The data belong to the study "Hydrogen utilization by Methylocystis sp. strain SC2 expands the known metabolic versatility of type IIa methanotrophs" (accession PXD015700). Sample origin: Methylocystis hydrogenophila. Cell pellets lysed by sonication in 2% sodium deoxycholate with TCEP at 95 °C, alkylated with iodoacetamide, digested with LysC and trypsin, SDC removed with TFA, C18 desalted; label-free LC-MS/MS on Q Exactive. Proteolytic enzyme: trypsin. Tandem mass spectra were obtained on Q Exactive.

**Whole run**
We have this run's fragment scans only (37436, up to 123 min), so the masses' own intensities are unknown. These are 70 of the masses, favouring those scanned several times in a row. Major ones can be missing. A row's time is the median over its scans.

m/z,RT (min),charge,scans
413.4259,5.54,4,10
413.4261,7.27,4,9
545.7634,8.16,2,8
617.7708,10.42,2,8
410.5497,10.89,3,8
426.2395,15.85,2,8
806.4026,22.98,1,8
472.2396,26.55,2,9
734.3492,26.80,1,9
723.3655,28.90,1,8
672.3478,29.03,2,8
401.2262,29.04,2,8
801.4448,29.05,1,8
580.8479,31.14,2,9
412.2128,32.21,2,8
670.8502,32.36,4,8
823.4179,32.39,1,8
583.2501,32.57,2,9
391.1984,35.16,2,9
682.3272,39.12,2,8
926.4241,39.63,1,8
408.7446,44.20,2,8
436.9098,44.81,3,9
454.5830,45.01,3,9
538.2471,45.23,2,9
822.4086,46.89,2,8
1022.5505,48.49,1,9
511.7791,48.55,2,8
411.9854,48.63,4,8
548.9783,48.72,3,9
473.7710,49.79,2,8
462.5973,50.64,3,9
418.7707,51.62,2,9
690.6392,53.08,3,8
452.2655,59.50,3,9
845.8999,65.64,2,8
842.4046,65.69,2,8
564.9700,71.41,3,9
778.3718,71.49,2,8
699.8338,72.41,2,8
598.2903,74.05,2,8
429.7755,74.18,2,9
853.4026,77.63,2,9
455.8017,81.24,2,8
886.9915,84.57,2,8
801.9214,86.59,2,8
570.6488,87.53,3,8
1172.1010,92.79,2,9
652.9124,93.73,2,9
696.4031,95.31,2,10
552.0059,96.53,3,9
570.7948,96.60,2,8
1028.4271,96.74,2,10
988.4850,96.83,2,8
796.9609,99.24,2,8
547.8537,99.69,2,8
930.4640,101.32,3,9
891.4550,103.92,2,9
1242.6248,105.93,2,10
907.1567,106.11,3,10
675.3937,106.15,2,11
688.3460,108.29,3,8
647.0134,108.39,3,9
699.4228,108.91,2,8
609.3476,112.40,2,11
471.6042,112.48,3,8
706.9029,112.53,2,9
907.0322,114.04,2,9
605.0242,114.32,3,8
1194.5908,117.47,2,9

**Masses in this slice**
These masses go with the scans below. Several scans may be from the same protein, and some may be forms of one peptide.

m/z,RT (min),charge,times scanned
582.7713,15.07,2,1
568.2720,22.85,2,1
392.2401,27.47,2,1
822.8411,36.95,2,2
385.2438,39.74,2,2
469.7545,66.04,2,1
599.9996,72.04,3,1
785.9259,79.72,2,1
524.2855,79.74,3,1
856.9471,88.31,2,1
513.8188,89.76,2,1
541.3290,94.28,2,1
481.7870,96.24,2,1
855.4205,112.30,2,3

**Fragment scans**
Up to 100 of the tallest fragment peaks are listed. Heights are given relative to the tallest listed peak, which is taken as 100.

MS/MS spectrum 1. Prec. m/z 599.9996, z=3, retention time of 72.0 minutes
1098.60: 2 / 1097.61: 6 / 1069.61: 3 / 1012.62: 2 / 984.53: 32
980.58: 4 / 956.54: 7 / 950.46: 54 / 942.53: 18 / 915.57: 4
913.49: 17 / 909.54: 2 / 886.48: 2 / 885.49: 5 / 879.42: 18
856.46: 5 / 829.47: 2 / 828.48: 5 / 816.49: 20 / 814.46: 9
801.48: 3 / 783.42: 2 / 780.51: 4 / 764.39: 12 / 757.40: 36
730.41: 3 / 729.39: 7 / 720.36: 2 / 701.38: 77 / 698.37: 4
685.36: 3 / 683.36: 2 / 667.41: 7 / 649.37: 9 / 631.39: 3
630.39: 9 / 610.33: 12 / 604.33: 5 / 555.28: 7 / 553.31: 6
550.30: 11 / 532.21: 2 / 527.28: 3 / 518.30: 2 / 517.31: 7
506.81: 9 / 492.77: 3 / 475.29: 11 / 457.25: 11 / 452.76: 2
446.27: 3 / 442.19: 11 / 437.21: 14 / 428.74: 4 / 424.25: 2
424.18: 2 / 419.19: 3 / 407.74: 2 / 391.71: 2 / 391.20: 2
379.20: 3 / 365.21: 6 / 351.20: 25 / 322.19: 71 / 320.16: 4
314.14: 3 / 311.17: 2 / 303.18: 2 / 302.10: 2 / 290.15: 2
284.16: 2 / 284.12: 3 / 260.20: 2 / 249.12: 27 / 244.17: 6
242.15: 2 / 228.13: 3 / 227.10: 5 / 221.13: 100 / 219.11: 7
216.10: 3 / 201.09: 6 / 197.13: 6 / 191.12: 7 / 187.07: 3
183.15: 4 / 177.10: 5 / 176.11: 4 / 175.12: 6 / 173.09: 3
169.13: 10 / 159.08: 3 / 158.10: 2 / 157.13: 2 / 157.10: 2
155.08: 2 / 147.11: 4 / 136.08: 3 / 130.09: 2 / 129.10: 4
Proposed peptide: GRPID[+14.0157]GFVGALPESQIK, probability 65%; GR[+14.0157]PIDGFVGALPESQIK, probability 20%
The doubt is over which residue is modified.
From: Co-chaperone YbbN (F7D13_02605, A0ABX6EEW0, Methylocystis rosea)
Fragment assignments, taking the likeliest candidate: y1-H2O at 129.10, y1-NH3 at 130.09, y1 at 147.11, int VGA at 228.13, int GAL at 242.15, y2 at 260.20, int PES at 314.14, y6²⁺ at 351.20, b7²⁺ at 379.20, y7²⁺ at 407.74, b8²⁺ at 428.74, int PESQ at 442.19, b9²⁺ at 457.25, y4 at 475.29, b10²⁺ at 492.77, b5 at 553.31, int PESQI at 555.28, y5 at 604.33, b6 at 610.33, y6 at 701.38, b7 at 757.40, y7 at 814.46, b8 at 856.46, y8 at 885.49, b9 at 913.49, y9 at 942.53, b10 at 984.53, b11 at 1097.61

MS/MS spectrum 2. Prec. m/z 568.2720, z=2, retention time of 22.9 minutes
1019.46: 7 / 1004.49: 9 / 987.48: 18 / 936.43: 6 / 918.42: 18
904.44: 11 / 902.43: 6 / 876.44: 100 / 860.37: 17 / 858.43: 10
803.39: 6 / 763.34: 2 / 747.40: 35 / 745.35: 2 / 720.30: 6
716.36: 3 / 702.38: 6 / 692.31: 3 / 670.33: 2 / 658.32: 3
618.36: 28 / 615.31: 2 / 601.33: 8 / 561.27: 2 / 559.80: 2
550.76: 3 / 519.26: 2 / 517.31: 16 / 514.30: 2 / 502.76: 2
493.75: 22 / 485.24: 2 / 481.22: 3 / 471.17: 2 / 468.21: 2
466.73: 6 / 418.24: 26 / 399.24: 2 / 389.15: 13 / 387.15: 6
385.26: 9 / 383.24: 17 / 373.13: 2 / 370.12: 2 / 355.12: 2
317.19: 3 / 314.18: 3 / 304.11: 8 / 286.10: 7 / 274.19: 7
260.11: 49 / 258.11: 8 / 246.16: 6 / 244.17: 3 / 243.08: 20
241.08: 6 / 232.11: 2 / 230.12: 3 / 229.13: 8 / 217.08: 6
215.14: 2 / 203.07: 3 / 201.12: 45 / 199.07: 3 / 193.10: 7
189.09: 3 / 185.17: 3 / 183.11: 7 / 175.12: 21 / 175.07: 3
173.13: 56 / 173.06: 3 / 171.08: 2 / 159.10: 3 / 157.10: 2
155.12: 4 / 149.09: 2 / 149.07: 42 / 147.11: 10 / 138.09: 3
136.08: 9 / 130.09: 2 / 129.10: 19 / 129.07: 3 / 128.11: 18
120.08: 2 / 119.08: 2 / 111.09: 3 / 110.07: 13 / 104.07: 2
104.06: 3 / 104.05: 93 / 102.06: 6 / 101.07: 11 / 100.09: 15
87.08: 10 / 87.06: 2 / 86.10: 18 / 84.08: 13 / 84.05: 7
Proposed peptide: MQEETVTAAR, probability 99%
From: LptF/LptG family permease (F7D13_14415, A0ABX6ELA0, Methylocystis rosea)
Fragment assignments: imm(E-H2O) at 84.05, imm(Q) at 101.07, imm(E) at 102.06, imm(M) at 104.05, int TV-CO at 173.13, y1 at 175.12, int TV-H2O at 183.11, int TV at 201.12, y2-NH3 at 229.13, int QE-CO at 230.12, a2 at 232.11, b2-NH3 at 243.08, y2 at 246.16, int QE at 258.11, b2 at 260.11, y3 at 317.19, int QEE at 387.15, b3 at 389.15, y4 at 418.24, y9-H2O²⁺ at 493.75, y9²⁺ at 502.76, y5 at 517.31, y6-NH3 at 601.33, y6 at 618.36, y7 at 747.40, y8-H2O at 858.43, y8 at 876.44, y9-NH3 at 987.48, y9 at 1004.49

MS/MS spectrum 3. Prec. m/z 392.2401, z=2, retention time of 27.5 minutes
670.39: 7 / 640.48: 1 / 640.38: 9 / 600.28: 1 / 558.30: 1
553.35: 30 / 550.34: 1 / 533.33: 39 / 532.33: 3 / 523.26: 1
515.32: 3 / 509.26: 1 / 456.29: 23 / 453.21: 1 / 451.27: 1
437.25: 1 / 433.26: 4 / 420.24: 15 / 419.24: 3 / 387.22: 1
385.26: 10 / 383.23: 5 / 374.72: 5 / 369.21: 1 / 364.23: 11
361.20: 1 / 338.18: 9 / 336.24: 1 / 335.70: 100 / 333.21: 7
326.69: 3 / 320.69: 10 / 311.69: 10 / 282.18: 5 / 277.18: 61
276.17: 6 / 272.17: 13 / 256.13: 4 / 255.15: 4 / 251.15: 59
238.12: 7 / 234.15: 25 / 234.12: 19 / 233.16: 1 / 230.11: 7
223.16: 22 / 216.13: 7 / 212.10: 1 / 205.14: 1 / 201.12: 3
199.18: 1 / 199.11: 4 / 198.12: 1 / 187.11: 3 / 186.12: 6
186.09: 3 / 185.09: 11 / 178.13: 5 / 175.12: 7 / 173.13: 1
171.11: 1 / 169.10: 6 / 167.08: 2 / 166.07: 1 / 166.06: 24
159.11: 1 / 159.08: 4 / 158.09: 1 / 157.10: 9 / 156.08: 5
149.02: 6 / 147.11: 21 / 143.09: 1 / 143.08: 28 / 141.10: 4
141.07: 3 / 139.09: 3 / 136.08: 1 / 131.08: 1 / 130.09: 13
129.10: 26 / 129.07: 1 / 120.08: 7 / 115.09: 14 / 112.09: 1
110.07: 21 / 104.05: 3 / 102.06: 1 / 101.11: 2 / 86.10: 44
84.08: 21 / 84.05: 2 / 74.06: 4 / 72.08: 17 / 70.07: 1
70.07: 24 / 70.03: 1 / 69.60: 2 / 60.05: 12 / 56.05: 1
Proposed peptide: LHLSVSK, probability 99%
From: DUF1013 domain-containing protein (EHO51_08670, A0A3G8M515, Methylocystis rosea)
Fragment assignments: imm(S) at 60.05, imm(V) at 72.08, imm(K-NH3) at 84.08, imm(L/I) at 86.10, imm(K) at 101.11, imm(H) at 110.07, y1-H2O at 129.10, y1-NH3 at 130.09, y1 at 147.11, int SV-CO at 159.11, int SV-H2O at 169.10, int LS-CO at 173.13, int SV at 187.11, int LS at 201.12, y2-H2O at 216.13, a2 at 223.16, y2 at 234.15, b2 at 251.15, y6-H2O²⁺ at 326.69, y3 at 333.21, y6²⁺ at 335.70, int HLS at 338.18, b3 at 364.23, precursor-H2O²⁺ at 383.23, int LSVS at 387.22, y4 at 420.24, b4-H2O at 433.26, int HLSV at 437.25, b4 at 451.27, y5-H2O at 515.32, b5-H2O at 532.33, y5 at 533.33, b5 at 550.34, y6 at 670.39

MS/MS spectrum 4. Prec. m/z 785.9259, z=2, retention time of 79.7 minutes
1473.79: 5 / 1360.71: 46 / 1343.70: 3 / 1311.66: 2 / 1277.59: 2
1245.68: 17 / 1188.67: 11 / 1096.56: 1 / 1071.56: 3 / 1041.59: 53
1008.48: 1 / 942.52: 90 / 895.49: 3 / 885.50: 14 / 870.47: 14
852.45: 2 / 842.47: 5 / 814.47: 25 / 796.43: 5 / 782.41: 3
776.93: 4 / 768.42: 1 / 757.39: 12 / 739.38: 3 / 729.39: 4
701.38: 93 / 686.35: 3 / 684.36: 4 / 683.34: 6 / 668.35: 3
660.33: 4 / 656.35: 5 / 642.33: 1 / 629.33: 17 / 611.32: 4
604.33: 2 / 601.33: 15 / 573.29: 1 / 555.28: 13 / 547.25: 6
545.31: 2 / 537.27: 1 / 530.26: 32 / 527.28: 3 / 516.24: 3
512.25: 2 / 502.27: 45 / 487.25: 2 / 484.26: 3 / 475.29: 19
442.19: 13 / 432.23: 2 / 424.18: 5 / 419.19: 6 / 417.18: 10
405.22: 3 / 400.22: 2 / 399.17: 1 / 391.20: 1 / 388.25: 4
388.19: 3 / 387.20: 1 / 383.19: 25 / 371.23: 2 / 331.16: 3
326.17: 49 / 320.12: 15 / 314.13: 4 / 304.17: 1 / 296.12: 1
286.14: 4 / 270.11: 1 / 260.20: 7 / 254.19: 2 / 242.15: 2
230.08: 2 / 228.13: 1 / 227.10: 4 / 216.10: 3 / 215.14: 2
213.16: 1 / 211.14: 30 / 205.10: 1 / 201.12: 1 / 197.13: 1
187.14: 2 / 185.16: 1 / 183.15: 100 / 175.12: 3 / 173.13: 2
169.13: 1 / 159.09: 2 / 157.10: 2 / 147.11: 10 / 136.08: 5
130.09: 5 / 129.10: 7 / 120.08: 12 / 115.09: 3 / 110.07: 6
Proposed peptide: PIDGFVGALPESQIK, probability 99%
From: Co-chaperone YbbN (F7D13_02605, A0ABX6EEW0, Methylocystis rosea)
Fragment assignments: imm(F) at 120.08, y1-H2O at 129.10, y1-NH3 at 130.09, y1 at 147.11, int VG at 157.10, a2 at 183.15, int GF at 205.10, b2 at 211.14, int SQ at 216.10, int PE at 227.10, int VGA at 228.13, int QI at 242.15, y2 at 260.20, int IDG at 286.14, int PES-H2O at 296.12, int GFV at 304.17, int PES at 314.13, int DGF at 320.12, b3 at 326.17, y3-NH3 at 371.23, b4 at 383.19, y3 at 388.25, int DGFV at 419.19, int PESQ at 442.19, y4 at 475.29, a5 at 502.27, b5-H2O at 512.25, b5 at 530.26, int PESQI at 555.28, a6 at 601.33, y5 at 604.33, b6-H2O at 611.32, b6 at 629.33, y6-NH3 at 684.36, b7 at 686.35, y6 at 701.38, a8 at 729.39, b8-H2O at 739.38, b8 at 757.39, precursor-H2O²⁺ at 776.93, y7 at 814.47, a9 at 842.47, b9-H2O at 852.45, b9 at 870.47, y8 at 885.50, y9 at 942.52, y10 at 1041.59, b11 at 1096.56, y11 at 1188.67, y12 at 1245.68, b13 at 1311.66, y13 at 1360.71, y14 at 1473.79

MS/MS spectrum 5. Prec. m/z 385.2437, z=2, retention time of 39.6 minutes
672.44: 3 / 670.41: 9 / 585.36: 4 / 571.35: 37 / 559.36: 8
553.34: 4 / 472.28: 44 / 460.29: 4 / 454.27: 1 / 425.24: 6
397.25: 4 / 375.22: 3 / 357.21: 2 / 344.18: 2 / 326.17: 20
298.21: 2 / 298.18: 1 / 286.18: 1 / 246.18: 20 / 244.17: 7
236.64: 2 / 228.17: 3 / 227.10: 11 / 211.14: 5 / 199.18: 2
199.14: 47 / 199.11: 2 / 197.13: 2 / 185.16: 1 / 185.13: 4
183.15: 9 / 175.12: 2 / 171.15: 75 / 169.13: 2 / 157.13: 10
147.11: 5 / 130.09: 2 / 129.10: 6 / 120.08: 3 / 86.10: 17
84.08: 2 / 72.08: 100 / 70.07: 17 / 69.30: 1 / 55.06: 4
Proposed peptide: VVVPEVK, probability 99%
From: DUF1013 domain-containing protein (EHO51_08670, A0A3G8M515, Methylocystis rosea)
Fragment assignments: imm(P) at 70.07, imm(V) at 72.08, imm(K-NH3) at 84.08, y1-H2O at 129.10, y1-NH3 at 130.09, y1 at 147.11, int VP-CO at 169.13, a2 at 171.15, int VP at 197.13, int PE-CO at 199.11, b2 at 199.14, int PE at 227.10, y2-H2O at 228.17, y4²⁺ at 236.64, y2 at 246.18, y5²⁺ at 286.18, b3 at 298.21, int VPE at 326.17, y3-H2O at 357.21, y3 at 375.22, int VVPE at 425.24, y4-H2O at 454.27, y4 at 472.28, y5-H2O at 553.34, y5 at 571.35, y6 at 670.41

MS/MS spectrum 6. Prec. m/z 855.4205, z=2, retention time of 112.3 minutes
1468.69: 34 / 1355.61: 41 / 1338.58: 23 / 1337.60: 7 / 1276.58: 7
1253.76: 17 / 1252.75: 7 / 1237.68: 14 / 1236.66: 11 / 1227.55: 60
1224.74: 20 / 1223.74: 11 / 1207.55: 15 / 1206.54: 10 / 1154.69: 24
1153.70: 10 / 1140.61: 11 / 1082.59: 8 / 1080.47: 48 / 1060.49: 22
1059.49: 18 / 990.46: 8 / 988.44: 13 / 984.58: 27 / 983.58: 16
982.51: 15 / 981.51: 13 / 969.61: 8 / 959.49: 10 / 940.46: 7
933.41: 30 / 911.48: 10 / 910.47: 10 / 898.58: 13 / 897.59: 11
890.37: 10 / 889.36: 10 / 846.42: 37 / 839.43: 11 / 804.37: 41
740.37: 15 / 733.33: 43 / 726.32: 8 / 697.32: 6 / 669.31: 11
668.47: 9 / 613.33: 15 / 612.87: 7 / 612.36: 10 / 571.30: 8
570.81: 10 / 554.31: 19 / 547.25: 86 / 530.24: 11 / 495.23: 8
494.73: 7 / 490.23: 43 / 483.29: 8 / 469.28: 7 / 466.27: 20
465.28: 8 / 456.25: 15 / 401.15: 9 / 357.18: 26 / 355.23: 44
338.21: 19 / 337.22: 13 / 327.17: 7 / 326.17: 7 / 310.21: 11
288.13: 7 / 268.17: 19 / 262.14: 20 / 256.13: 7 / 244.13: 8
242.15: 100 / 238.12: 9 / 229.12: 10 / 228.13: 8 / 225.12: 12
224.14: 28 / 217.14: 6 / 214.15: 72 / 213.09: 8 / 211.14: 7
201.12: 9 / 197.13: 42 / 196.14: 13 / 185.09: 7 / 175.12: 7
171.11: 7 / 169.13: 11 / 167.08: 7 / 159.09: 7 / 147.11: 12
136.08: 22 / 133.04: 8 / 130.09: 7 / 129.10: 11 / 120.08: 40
Proposed peptide: QLIQFFEAWGPMDK, probability 99%
From: Co-chaperone YbbN (F7D13_02605, A0ABX6EEW0, Methylocystis rosea)
Fragment assignments: imm(F) at 120.08, y1-H2O at 129.10, y1-NH3 at 130.09, y1 at 147.11, imm(W) at 159.09, a2 at 214.15, b2-H2O at 224.14, b2-NH3 at 225.12, b2 at 242.15, y2-H2O at 244.13, y2 at 262.14, b3-H2O at 337.22, b3-NH3 at 338.21, b3 at 355.23, int GPMD at 401.15, b4-H2O at 465.28, b4-NH3 at 466.27, b4 at 483.29, y4 at 490.23, y5 at 547.25, b5-NH3 at 613.33, y6 at 733.33, y7 at 804.37, precursor-H2O²⁺ at 846.42, y8 at 933.41, b8-H2O at 959.49, y9 at 1080.47, y10 at 1227.55, y11-H2O at 1337.60, y11-NH3 at 1338.58, y11 at 1355.61, y12 at 1468.69

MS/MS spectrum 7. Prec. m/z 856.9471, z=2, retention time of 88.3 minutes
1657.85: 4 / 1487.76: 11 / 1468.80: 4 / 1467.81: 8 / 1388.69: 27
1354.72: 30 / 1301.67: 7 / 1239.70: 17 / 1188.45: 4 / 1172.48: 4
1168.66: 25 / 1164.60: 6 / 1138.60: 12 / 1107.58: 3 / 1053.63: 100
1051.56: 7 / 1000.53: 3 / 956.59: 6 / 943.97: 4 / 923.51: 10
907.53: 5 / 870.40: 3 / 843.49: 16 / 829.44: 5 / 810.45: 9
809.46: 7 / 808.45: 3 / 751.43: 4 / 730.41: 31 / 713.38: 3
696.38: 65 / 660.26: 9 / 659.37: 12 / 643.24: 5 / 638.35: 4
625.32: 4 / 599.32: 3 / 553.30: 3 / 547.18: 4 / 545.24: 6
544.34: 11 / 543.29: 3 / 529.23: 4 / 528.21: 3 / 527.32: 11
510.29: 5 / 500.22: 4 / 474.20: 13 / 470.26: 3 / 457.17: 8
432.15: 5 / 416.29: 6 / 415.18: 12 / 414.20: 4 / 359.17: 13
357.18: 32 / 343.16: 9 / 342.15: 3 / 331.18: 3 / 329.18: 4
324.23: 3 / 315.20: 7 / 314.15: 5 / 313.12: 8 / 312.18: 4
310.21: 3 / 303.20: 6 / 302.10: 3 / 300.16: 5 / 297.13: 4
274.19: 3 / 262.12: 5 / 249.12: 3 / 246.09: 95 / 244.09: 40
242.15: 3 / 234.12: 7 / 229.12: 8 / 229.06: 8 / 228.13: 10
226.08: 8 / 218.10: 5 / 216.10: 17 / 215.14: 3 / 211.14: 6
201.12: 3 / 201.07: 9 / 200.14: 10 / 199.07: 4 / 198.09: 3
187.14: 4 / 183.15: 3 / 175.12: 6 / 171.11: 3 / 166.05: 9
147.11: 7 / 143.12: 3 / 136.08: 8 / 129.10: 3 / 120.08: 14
Proposed peptide: MNIDADPLIADQLGVK, probability 99%
From: Co-chaperone YbbN (F7D13_02605, A0ABX6EEW0, Methylocystis rosea)
Fragment assignments: y1-H2O at 129.10, int LG-CO at 143.12, y1 at 147.11, int LG at 171.11, int PL-CO at 183.15, int NI-CO at 200.14, int ID-CO at 201.12, int PL at 211.14, int DQ-CO at 216.10, a2 at 218.10, int NI at 228.13, b2-NH3 at 229.06, int ID at 229.12, int QL at 242.15, int DQ at 244.09, b2 at 246.09, int IDA at 300.16, int DAD at 302.10, y3 at 303.20, int PLI at 324.23, a3 at 331.18, b3-NH3 at 342.15, int NID at 343.16, int DQL at 357.18, b3 at 359.17, int NIDA at 414.20, int IDAD at 415.18, y4 at 416.29, b4-NH3 at 457.17, b4 at 474.20, int PLIAD at 510.29, y10²⁺ at 527.32, b5-NH3 at 528.21, y5 at 544.34, b5 at 545.24, int PLIADQ at 638.35, b6-NH3 at 643.24, y6 at 659.37, b6 at 660.26, y7-NH3 at 713.38, y7 at 730.41, y8 at 843.49, b8 at 870.40, y10 at 1053.63, y11 at 1168.66, y12 at 1239.70, y13 at 1354.72, y14 at 1467.81

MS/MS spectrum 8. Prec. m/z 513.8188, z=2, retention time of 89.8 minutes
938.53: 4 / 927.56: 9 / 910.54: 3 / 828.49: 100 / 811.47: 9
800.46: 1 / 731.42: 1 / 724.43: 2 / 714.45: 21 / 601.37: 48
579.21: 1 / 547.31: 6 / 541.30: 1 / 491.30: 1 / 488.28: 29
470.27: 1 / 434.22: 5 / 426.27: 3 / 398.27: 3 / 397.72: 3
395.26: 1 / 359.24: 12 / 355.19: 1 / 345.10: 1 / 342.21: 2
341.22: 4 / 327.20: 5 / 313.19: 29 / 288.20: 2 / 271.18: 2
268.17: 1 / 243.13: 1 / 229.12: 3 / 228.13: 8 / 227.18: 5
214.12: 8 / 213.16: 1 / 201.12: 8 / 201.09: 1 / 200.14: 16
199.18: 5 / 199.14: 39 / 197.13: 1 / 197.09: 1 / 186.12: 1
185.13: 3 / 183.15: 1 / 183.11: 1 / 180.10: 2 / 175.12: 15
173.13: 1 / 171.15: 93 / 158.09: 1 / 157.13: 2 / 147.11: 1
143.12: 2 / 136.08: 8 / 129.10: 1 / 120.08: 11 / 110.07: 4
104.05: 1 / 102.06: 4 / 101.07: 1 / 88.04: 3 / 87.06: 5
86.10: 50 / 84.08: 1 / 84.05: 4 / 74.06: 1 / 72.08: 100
Proposed peptide: VVNLLEALR, probability 99%
From: Non-homologous end joining protein Ku (ku, A0A3G8M0T5, Methylocystis rosea)
Fragment assignments: imm(V) at 72.08, imm(E-H2O) at 84.05, imm(L/I) at 86.10, imm(N) at 87.06, imm(E) at 102.06, int AL-CO at 157.13, y1-NH3 at 158.09, a2 at 171.15, y1 at 175.12, int AL at 185.13, int VN-CO at 186.12, b2 at 199.14, int LL-CO at 199.18, int NL-CO at 200.14, int EA at 201.09, int VN at 214.12, int LL at 227.18, int NL at 228.13, int LE at 243.13, y2-NH3 at 271.18, y2 at 288.20, b3 at 313.19, int VNL at 327.20, int NLL at 341.22, y3-NH3 at 342.21, y3 at 359.24, a4 at 398.27, b4 at 426.27, y4 at 488.28, y5 at 601.37, y6 at 714.45, y7-NH3 at 811.47, y7 at 828.49, y8-NH3 at 910.54, y8 at 927.56

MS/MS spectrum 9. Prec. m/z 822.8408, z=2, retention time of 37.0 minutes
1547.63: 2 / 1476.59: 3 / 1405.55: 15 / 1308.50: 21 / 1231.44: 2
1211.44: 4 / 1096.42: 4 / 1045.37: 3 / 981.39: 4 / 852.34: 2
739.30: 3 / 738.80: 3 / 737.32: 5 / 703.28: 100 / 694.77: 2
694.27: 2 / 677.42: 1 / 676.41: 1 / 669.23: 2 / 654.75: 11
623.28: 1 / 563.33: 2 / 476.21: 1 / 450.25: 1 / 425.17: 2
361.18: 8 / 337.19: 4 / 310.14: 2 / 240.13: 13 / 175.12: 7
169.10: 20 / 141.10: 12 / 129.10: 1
Proposed peptide: PAAPPDDEDNFDADR, probability 99%
From: DUF1013 domain-containing protein (EHO51_08670, A0A3G8M515, Methylocystis rosea)
Fragment assignments: a2 at 141.10, b2 at 169.10, y1 at 175.12, b3 at 240.13, int PPD at 310.14, b4 at 337.19, y3 at 361.18, int PPDD at 425.17, y4 at 476.21, y5 at 623.28, y11²⁺ at 654.75, int PPDDED at 669.23, y12-H2O²⁺ at 694.27, y12-NH3²⁺ at 694.77, y12²⁺ at 703.28, y6 at 737.32, y13²⁺ at 738.80, y13²⁺ iso1 at 739.30, y7 at 852.34, y8 at 981.39, y9 at 1096.42, y10 at 1211.44, y11 at 1308.50, y12 at 1405.55, y13 at 1476.59, y14 at 1547.63

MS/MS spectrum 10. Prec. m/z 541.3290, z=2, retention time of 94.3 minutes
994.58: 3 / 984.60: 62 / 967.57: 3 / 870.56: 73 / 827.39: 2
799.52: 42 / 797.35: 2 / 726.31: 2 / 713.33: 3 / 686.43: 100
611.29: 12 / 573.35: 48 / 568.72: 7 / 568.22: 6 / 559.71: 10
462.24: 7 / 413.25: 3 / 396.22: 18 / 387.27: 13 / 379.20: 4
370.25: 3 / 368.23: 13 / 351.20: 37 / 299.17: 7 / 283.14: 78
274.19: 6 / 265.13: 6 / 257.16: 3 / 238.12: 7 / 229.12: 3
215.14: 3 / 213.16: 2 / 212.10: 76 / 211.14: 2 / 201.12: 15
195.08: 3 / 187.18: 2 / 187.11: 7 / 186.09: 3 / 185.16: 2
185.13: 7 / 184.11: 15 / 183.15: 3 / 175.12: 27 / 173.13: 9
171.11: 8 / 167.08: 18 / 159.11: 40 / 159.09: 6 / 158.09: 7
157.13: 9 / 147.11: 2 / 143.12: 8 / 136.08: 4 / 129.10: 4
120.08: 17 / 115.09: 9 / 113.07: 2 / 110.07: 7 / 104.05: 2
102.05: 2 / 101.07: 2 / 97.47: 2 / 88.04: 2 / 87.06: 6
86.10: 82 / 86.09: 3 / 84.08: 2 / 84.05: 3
Proposed peptide: PNAILWLVR, probability 99%
From: DUF1013 domain-containing protein (EHO51_08670, A0A3G8M515, Methylocystis rosea)
Fragment assignments: imm(L/I) at 86.10, imm(N) at 87.06, int AI-CO at 157.13, y1-NH3 at 158.09, imm(W) at 159.09, y1 at 175.12, a2 at 184.11, int AI at 185.13, int LV-CO at 185.16, int NA at 186.09, b2-NH3 at 195.08, b2 at 212.10, int LV at 213.16, y2-NH3 at 257.16, b3-H2O at 265.13, y2 at 274.19, b3 at 283.14, int NAI at 299.17, a4 at 368.23, y3-NH3 at 370.25, b4-NH3 at 379.20, y3 at 387.27, b4 at 396.22, int ILW at 413.25, y4 at 573.35, y5 at 686.43, y6 at 799.52, y7 at 870.56, y8-NH3 at 967.57, y8 at 984.60

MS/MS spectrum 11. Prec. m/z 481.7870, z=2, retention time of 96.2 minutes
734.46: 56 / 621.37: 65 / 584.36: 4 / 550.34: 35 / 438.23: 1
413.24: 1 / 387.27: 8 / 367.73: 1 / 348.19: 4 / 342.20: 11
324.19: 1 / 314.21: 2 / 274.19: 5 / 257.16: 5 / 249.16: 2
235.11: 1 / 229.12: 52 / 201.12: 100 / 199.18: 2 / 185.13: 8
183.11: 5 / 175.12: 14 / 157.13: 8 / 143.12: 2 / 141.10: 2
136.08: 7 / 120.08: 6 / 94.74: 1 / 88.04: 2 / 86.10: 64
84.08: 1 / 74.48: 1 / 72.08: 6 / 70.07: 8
Proposed peptide: DLLAYLVR, probability 99%
From: Bifunctional protein PutA (putA, A0ABX6EKB6, Methylocystis rosea)
Fragment assignments: imm(V) at 72.08, imm(L/I) at 86.10, a1 at 88.04, imm(Y) at 136.08, int LA-CO at 157.13, y1 at 175.12, int LA at 185.13, a2 at 201.12, b2 at 229.12, int AY at 235.11, y2-NH3 at 257.16, y2 at 274.19, a3 at 314.21, b3-H2O at 324.19, b3 at 342.20, int LAY at 348.19, y3 at 387.27, b4 at 413.24, y4 at 550.34, y5 at 621.37, y6 at 734.46

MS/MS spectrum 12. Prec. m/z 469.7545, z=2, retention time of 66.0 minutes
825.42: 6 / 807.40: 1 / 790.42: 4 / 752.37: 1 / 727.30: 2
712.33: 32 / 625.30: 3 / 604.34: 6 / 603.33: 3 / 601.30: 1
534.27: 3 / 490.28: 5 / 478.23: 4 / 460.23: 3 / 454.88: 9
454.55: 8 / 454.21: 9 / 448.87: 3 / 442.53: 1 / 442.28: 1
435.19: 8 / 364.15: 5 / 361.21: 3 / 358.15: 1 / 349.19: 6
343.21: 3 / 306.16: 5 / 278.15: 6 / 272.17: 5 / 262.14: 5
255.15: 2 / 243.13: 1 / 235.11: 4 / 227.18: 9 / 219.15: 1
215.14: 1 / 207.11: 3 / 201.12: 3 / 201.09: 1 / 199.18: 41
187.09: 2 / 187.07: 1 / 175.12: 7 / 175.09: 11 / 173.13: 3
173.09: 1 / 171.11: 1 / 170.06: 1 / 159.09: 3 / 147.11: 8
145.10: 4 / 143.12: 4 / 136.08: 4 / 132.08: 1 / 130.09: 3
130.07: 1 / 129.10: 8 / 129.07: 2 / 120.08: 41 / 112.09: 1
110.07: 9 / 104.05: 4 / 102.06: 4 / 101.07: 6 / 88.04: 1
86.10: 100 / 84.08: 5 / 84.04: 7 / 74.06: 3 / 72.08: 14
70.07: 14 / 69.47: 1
Proposed peptide: LLSFEAMK, probability 99%
From: Glutathione S-transferase family protein (F7D13_09910, A0ABX6EI12, Methylocystis rosea)
Fragment assignments: imm(E-H2O) at 84.04, imm(K-NH3) at 84.08, imm(L/I) at 86.10, imm(E) at 102.06, imm(M) at 104.05, imm(F) at 120.08, y1-H2O at 129.10, y1-NH3 at 130.09, y1 at 147.11, int EA-CO at 173.09, int LS-CO at 173.13, a2 at 199.18, int EA at 201.09, int LS at 201.12, int SF-CO at 207.11, b2 at 227.18, int SF at 235.11, y2 at 278.15, y3 at 349.19, int SFE at 364.15, int SFEA at 435.19, y4 at 478.23, y5 at 625.30, y6 at 712.33, y7-H2O at 807.40, y7 at 825.42

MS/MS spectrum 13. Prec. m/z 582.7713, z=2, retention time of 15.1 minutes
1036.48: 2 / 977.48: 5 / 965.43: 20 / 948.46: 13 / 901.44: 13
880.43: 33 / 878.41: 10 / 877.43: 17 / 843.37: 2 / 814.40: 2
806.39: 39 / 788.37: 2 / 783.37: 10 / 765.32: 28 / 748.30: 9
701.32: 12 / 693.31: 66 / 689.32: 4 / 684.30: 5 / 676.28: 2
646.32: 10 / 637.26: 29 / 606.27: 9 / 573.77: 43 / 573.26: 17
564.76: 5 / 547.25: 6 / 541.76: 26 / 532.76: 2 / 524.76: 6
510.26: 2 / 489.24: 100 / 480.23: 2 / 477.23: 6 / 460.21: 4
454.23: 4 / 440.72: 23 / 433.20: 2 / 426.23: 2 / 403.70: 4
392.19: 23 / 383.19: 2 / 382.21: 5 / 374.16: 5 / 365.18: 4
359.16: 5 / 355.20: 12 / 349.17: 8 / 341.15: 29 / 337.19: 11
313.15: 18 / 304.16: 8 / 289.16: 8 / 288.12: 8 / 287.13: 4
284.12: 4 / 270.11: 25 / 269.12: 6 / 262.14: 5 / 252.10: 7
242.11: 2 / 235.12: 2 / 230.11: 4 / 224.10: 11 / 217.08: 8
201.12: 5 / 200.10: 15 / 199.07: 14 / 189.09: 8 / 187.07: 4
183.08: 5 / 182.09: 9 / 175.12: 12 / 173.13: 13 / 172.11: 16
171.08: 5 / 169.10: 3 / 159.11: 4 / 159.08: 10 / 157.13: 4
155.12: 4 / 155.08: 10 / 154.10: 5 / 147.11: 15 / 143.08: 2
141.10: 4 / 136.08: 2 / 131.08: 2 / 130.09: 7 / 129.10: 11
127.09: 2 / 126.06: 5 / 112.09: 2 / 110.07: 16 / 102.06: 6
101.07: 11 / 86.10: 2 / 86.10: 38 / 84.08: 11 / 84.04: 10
Proposed peptide: ESAALSEQSDK, probability 99%
From: Non-homologous end joining protein Ku (ku, A0A3G8M0T5, Methylocystis rosea)
Fragment assignments: imm(E-H2O) at 84.04, imm(K-NH3) at 84.08, imm(L/I) at 86.10, imm(Q) at 101.07, a1 at 102.06, y1-H2O at 129.10, y1-NH3 at 130.09, y1 at 147.11, a2 at 189.09, b2-H2O at 199.07, b2 at 217.08, int SAA at 230.11, y2 at 262.14, b3-H2O at 270.11, b3 at 288.12, b4-H2O at 341.15, y3 at 349.17, b4 at 359.16, y7²⁺ at 403.70, b5-H2O at 454.23, y4-NH3 at 460.21, y4 at 477.23, precursor-H2O²⁺ at 573.77, y5 at 606.27, y6-NH3 at 676.28, y6 at 693.31, y7 at 806.39, y8 at 877.43, y9 at 948.46

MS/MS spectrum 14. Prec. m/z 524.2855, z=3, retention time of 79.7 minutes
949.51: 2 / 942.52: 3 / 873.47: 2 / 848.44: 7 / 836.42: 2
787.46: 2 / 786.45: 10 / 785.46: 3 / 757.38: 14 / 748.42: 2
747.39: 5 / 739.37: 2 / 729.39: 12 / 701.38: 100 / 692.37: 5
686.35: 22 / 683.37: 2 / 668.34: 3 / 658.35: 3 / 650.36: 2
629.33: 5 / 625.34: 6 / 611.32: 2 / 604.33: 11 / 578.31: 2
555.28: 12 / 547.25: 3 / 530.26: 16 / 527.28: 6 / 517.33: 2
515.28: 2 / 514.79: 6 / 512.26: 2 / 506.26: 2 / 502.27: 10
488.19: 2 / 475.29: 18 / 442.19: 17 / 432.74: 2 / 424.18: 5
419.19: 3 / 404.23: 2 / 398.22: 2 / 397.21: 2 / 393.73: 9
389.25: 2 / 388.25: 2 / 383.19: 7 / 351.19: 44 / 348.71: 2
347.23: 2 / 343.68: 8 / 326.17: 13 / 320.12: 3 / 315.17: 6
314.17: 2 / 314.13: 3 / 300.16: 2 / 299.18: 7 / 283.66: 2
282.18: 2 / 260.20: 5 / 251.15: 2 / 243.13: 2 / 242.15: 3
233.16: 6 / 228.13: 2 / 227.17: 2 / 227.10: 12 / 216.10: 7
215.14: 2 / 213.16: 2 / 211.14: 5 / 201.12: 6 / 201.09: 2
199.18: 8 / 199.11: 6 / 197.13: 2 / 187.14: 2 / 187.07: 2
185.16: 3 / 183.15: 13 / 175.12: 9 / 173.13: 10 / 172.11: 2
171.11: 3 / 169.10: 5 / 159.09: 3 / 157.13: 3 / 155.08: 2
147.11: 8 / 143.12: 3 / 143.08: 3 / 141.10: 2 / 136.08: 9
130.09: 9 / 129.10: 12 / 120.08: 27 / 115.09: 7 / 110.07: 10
The same neutral mass as scan 4, in a different charge state and at about the same time. Shared peaks include scan 4's b8, y1, y2, y3, y4, y5, y6 and y9.
Proposed peptide: PIDGFVGALPESQIK, probability 99%
From: Co-chaperone YbbN (F7D13_02605, A0ABX6EEW0, Methylocystis rosea)
Fragment assignments: imm(F) at 120.08, y1-H2O at 129.10, y1-NH3 at 130.09, y1 at 147.11, a2 at 183.15, int PE-CO at 199.11, b2 at 211.14, int SQ at 216.10, int PE at 227.10, int VGA at 228.13, int QI at 242.15, y2 at 260.20, int ALP at 282.18, int PES at 314.13, int DGF at 320.12, b3 at 326.17, y6²⁺ at 351.19, b4 at 383.19, y3 at 388.25, int DGFV at 419.19, int PESQ at 442.19, y4 at 475.29, a5 at 502.27, b5-H2O at 512.26, b5 at 530.26, int PESQI at 555.28, y5 at 604.33, b6-H2O at 611.32, b6 at 629.33, b7-H2O at 668.34, y6-H2O at 683.37, b7 at 686.35, y6 at 701.38, a8 at 729.39, b8-H2O at 739.37, b8 at 757.38, y9 at 942.52, b10-H2O at 949.51

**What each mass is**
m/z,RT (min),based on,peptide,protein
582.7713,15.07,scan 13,ESAALSEQSDK,Non-homologous end joining protein Ku (A0A3G8M0T5)
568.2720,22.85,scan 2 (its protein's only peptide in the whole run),MQEETVTAAR,LptF/LptG family permease (A0ABX6ELA0) (rests on one peptide)
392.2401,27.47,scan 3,LHLSVSK,DUF1013 domain-containing protein (A0A3G8M515)
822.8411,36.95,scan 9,PAAPPDDEDNFDADR,DUF1013 domain-containing protein (A0A3G8M515)
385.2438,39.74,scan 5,VVVPEVK,DUF1013 domain-containing protein (A0A3G8M515)
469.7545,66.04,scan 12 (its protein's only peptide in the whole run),LLSFEAMK,Glutathione S-transferase family protein (A0ABX6EI12) (rests on one peptide)
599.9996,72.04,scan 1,GRPID[+14.0157]GFVGALPESQIK (site uncertain),Co-chaperone YbbN (A0ABX6EEW0)
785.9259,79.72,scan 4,PIDGFVGALPESQIK,Co-chaperone YbbN (A0ABX6EEW0)
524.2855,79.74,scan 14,PIDGFVGALPESQIK,Co-chaperone YbbN (A0ABX6EEW0)
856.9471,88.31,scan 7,MNIDADPLIADQLGVK,Co-chaperone YbbN (A0ABX6EEW0)
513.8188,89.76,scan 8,VVNLLEALR,Non-homologous end joining protein Ku (A0A3G8M0T5)
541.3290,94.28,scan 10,PNAILWLVR,DUF1013 domain-containing protein (A0A3G8M515)
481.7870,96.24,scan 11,DLLAYLVR,putA
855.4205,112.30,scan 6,QLIQFFEAWGPMDK,Co-chaperone YbbN (A0ABX6EEW0)

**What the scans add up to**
- Scans 1, 4, 6, 7 and 14: 4 peptides of Co-chaperone YbbN (F7D13_02605, A0ABX6EEW0, Methylocystis rosea). These scans cover residues 70-85, 96-112 and 269-282 of its 297 residues.
- Scans 3, 5, 9 and 10: 4 peptides of DUF1013 domain-containing protein (EHO51_08670, A0A3G8M515, Methylocystis rosea). These scans cover residues 76-89, 106-114 and 212-226 of its 238 residues.
- Scans 8 and 13: 2 peptides of Non-homologous end joining protein Ku (ku, A0A3G8M0T5, Methylocystis rosea). These scans cover residues 244-263 of its 286 residues.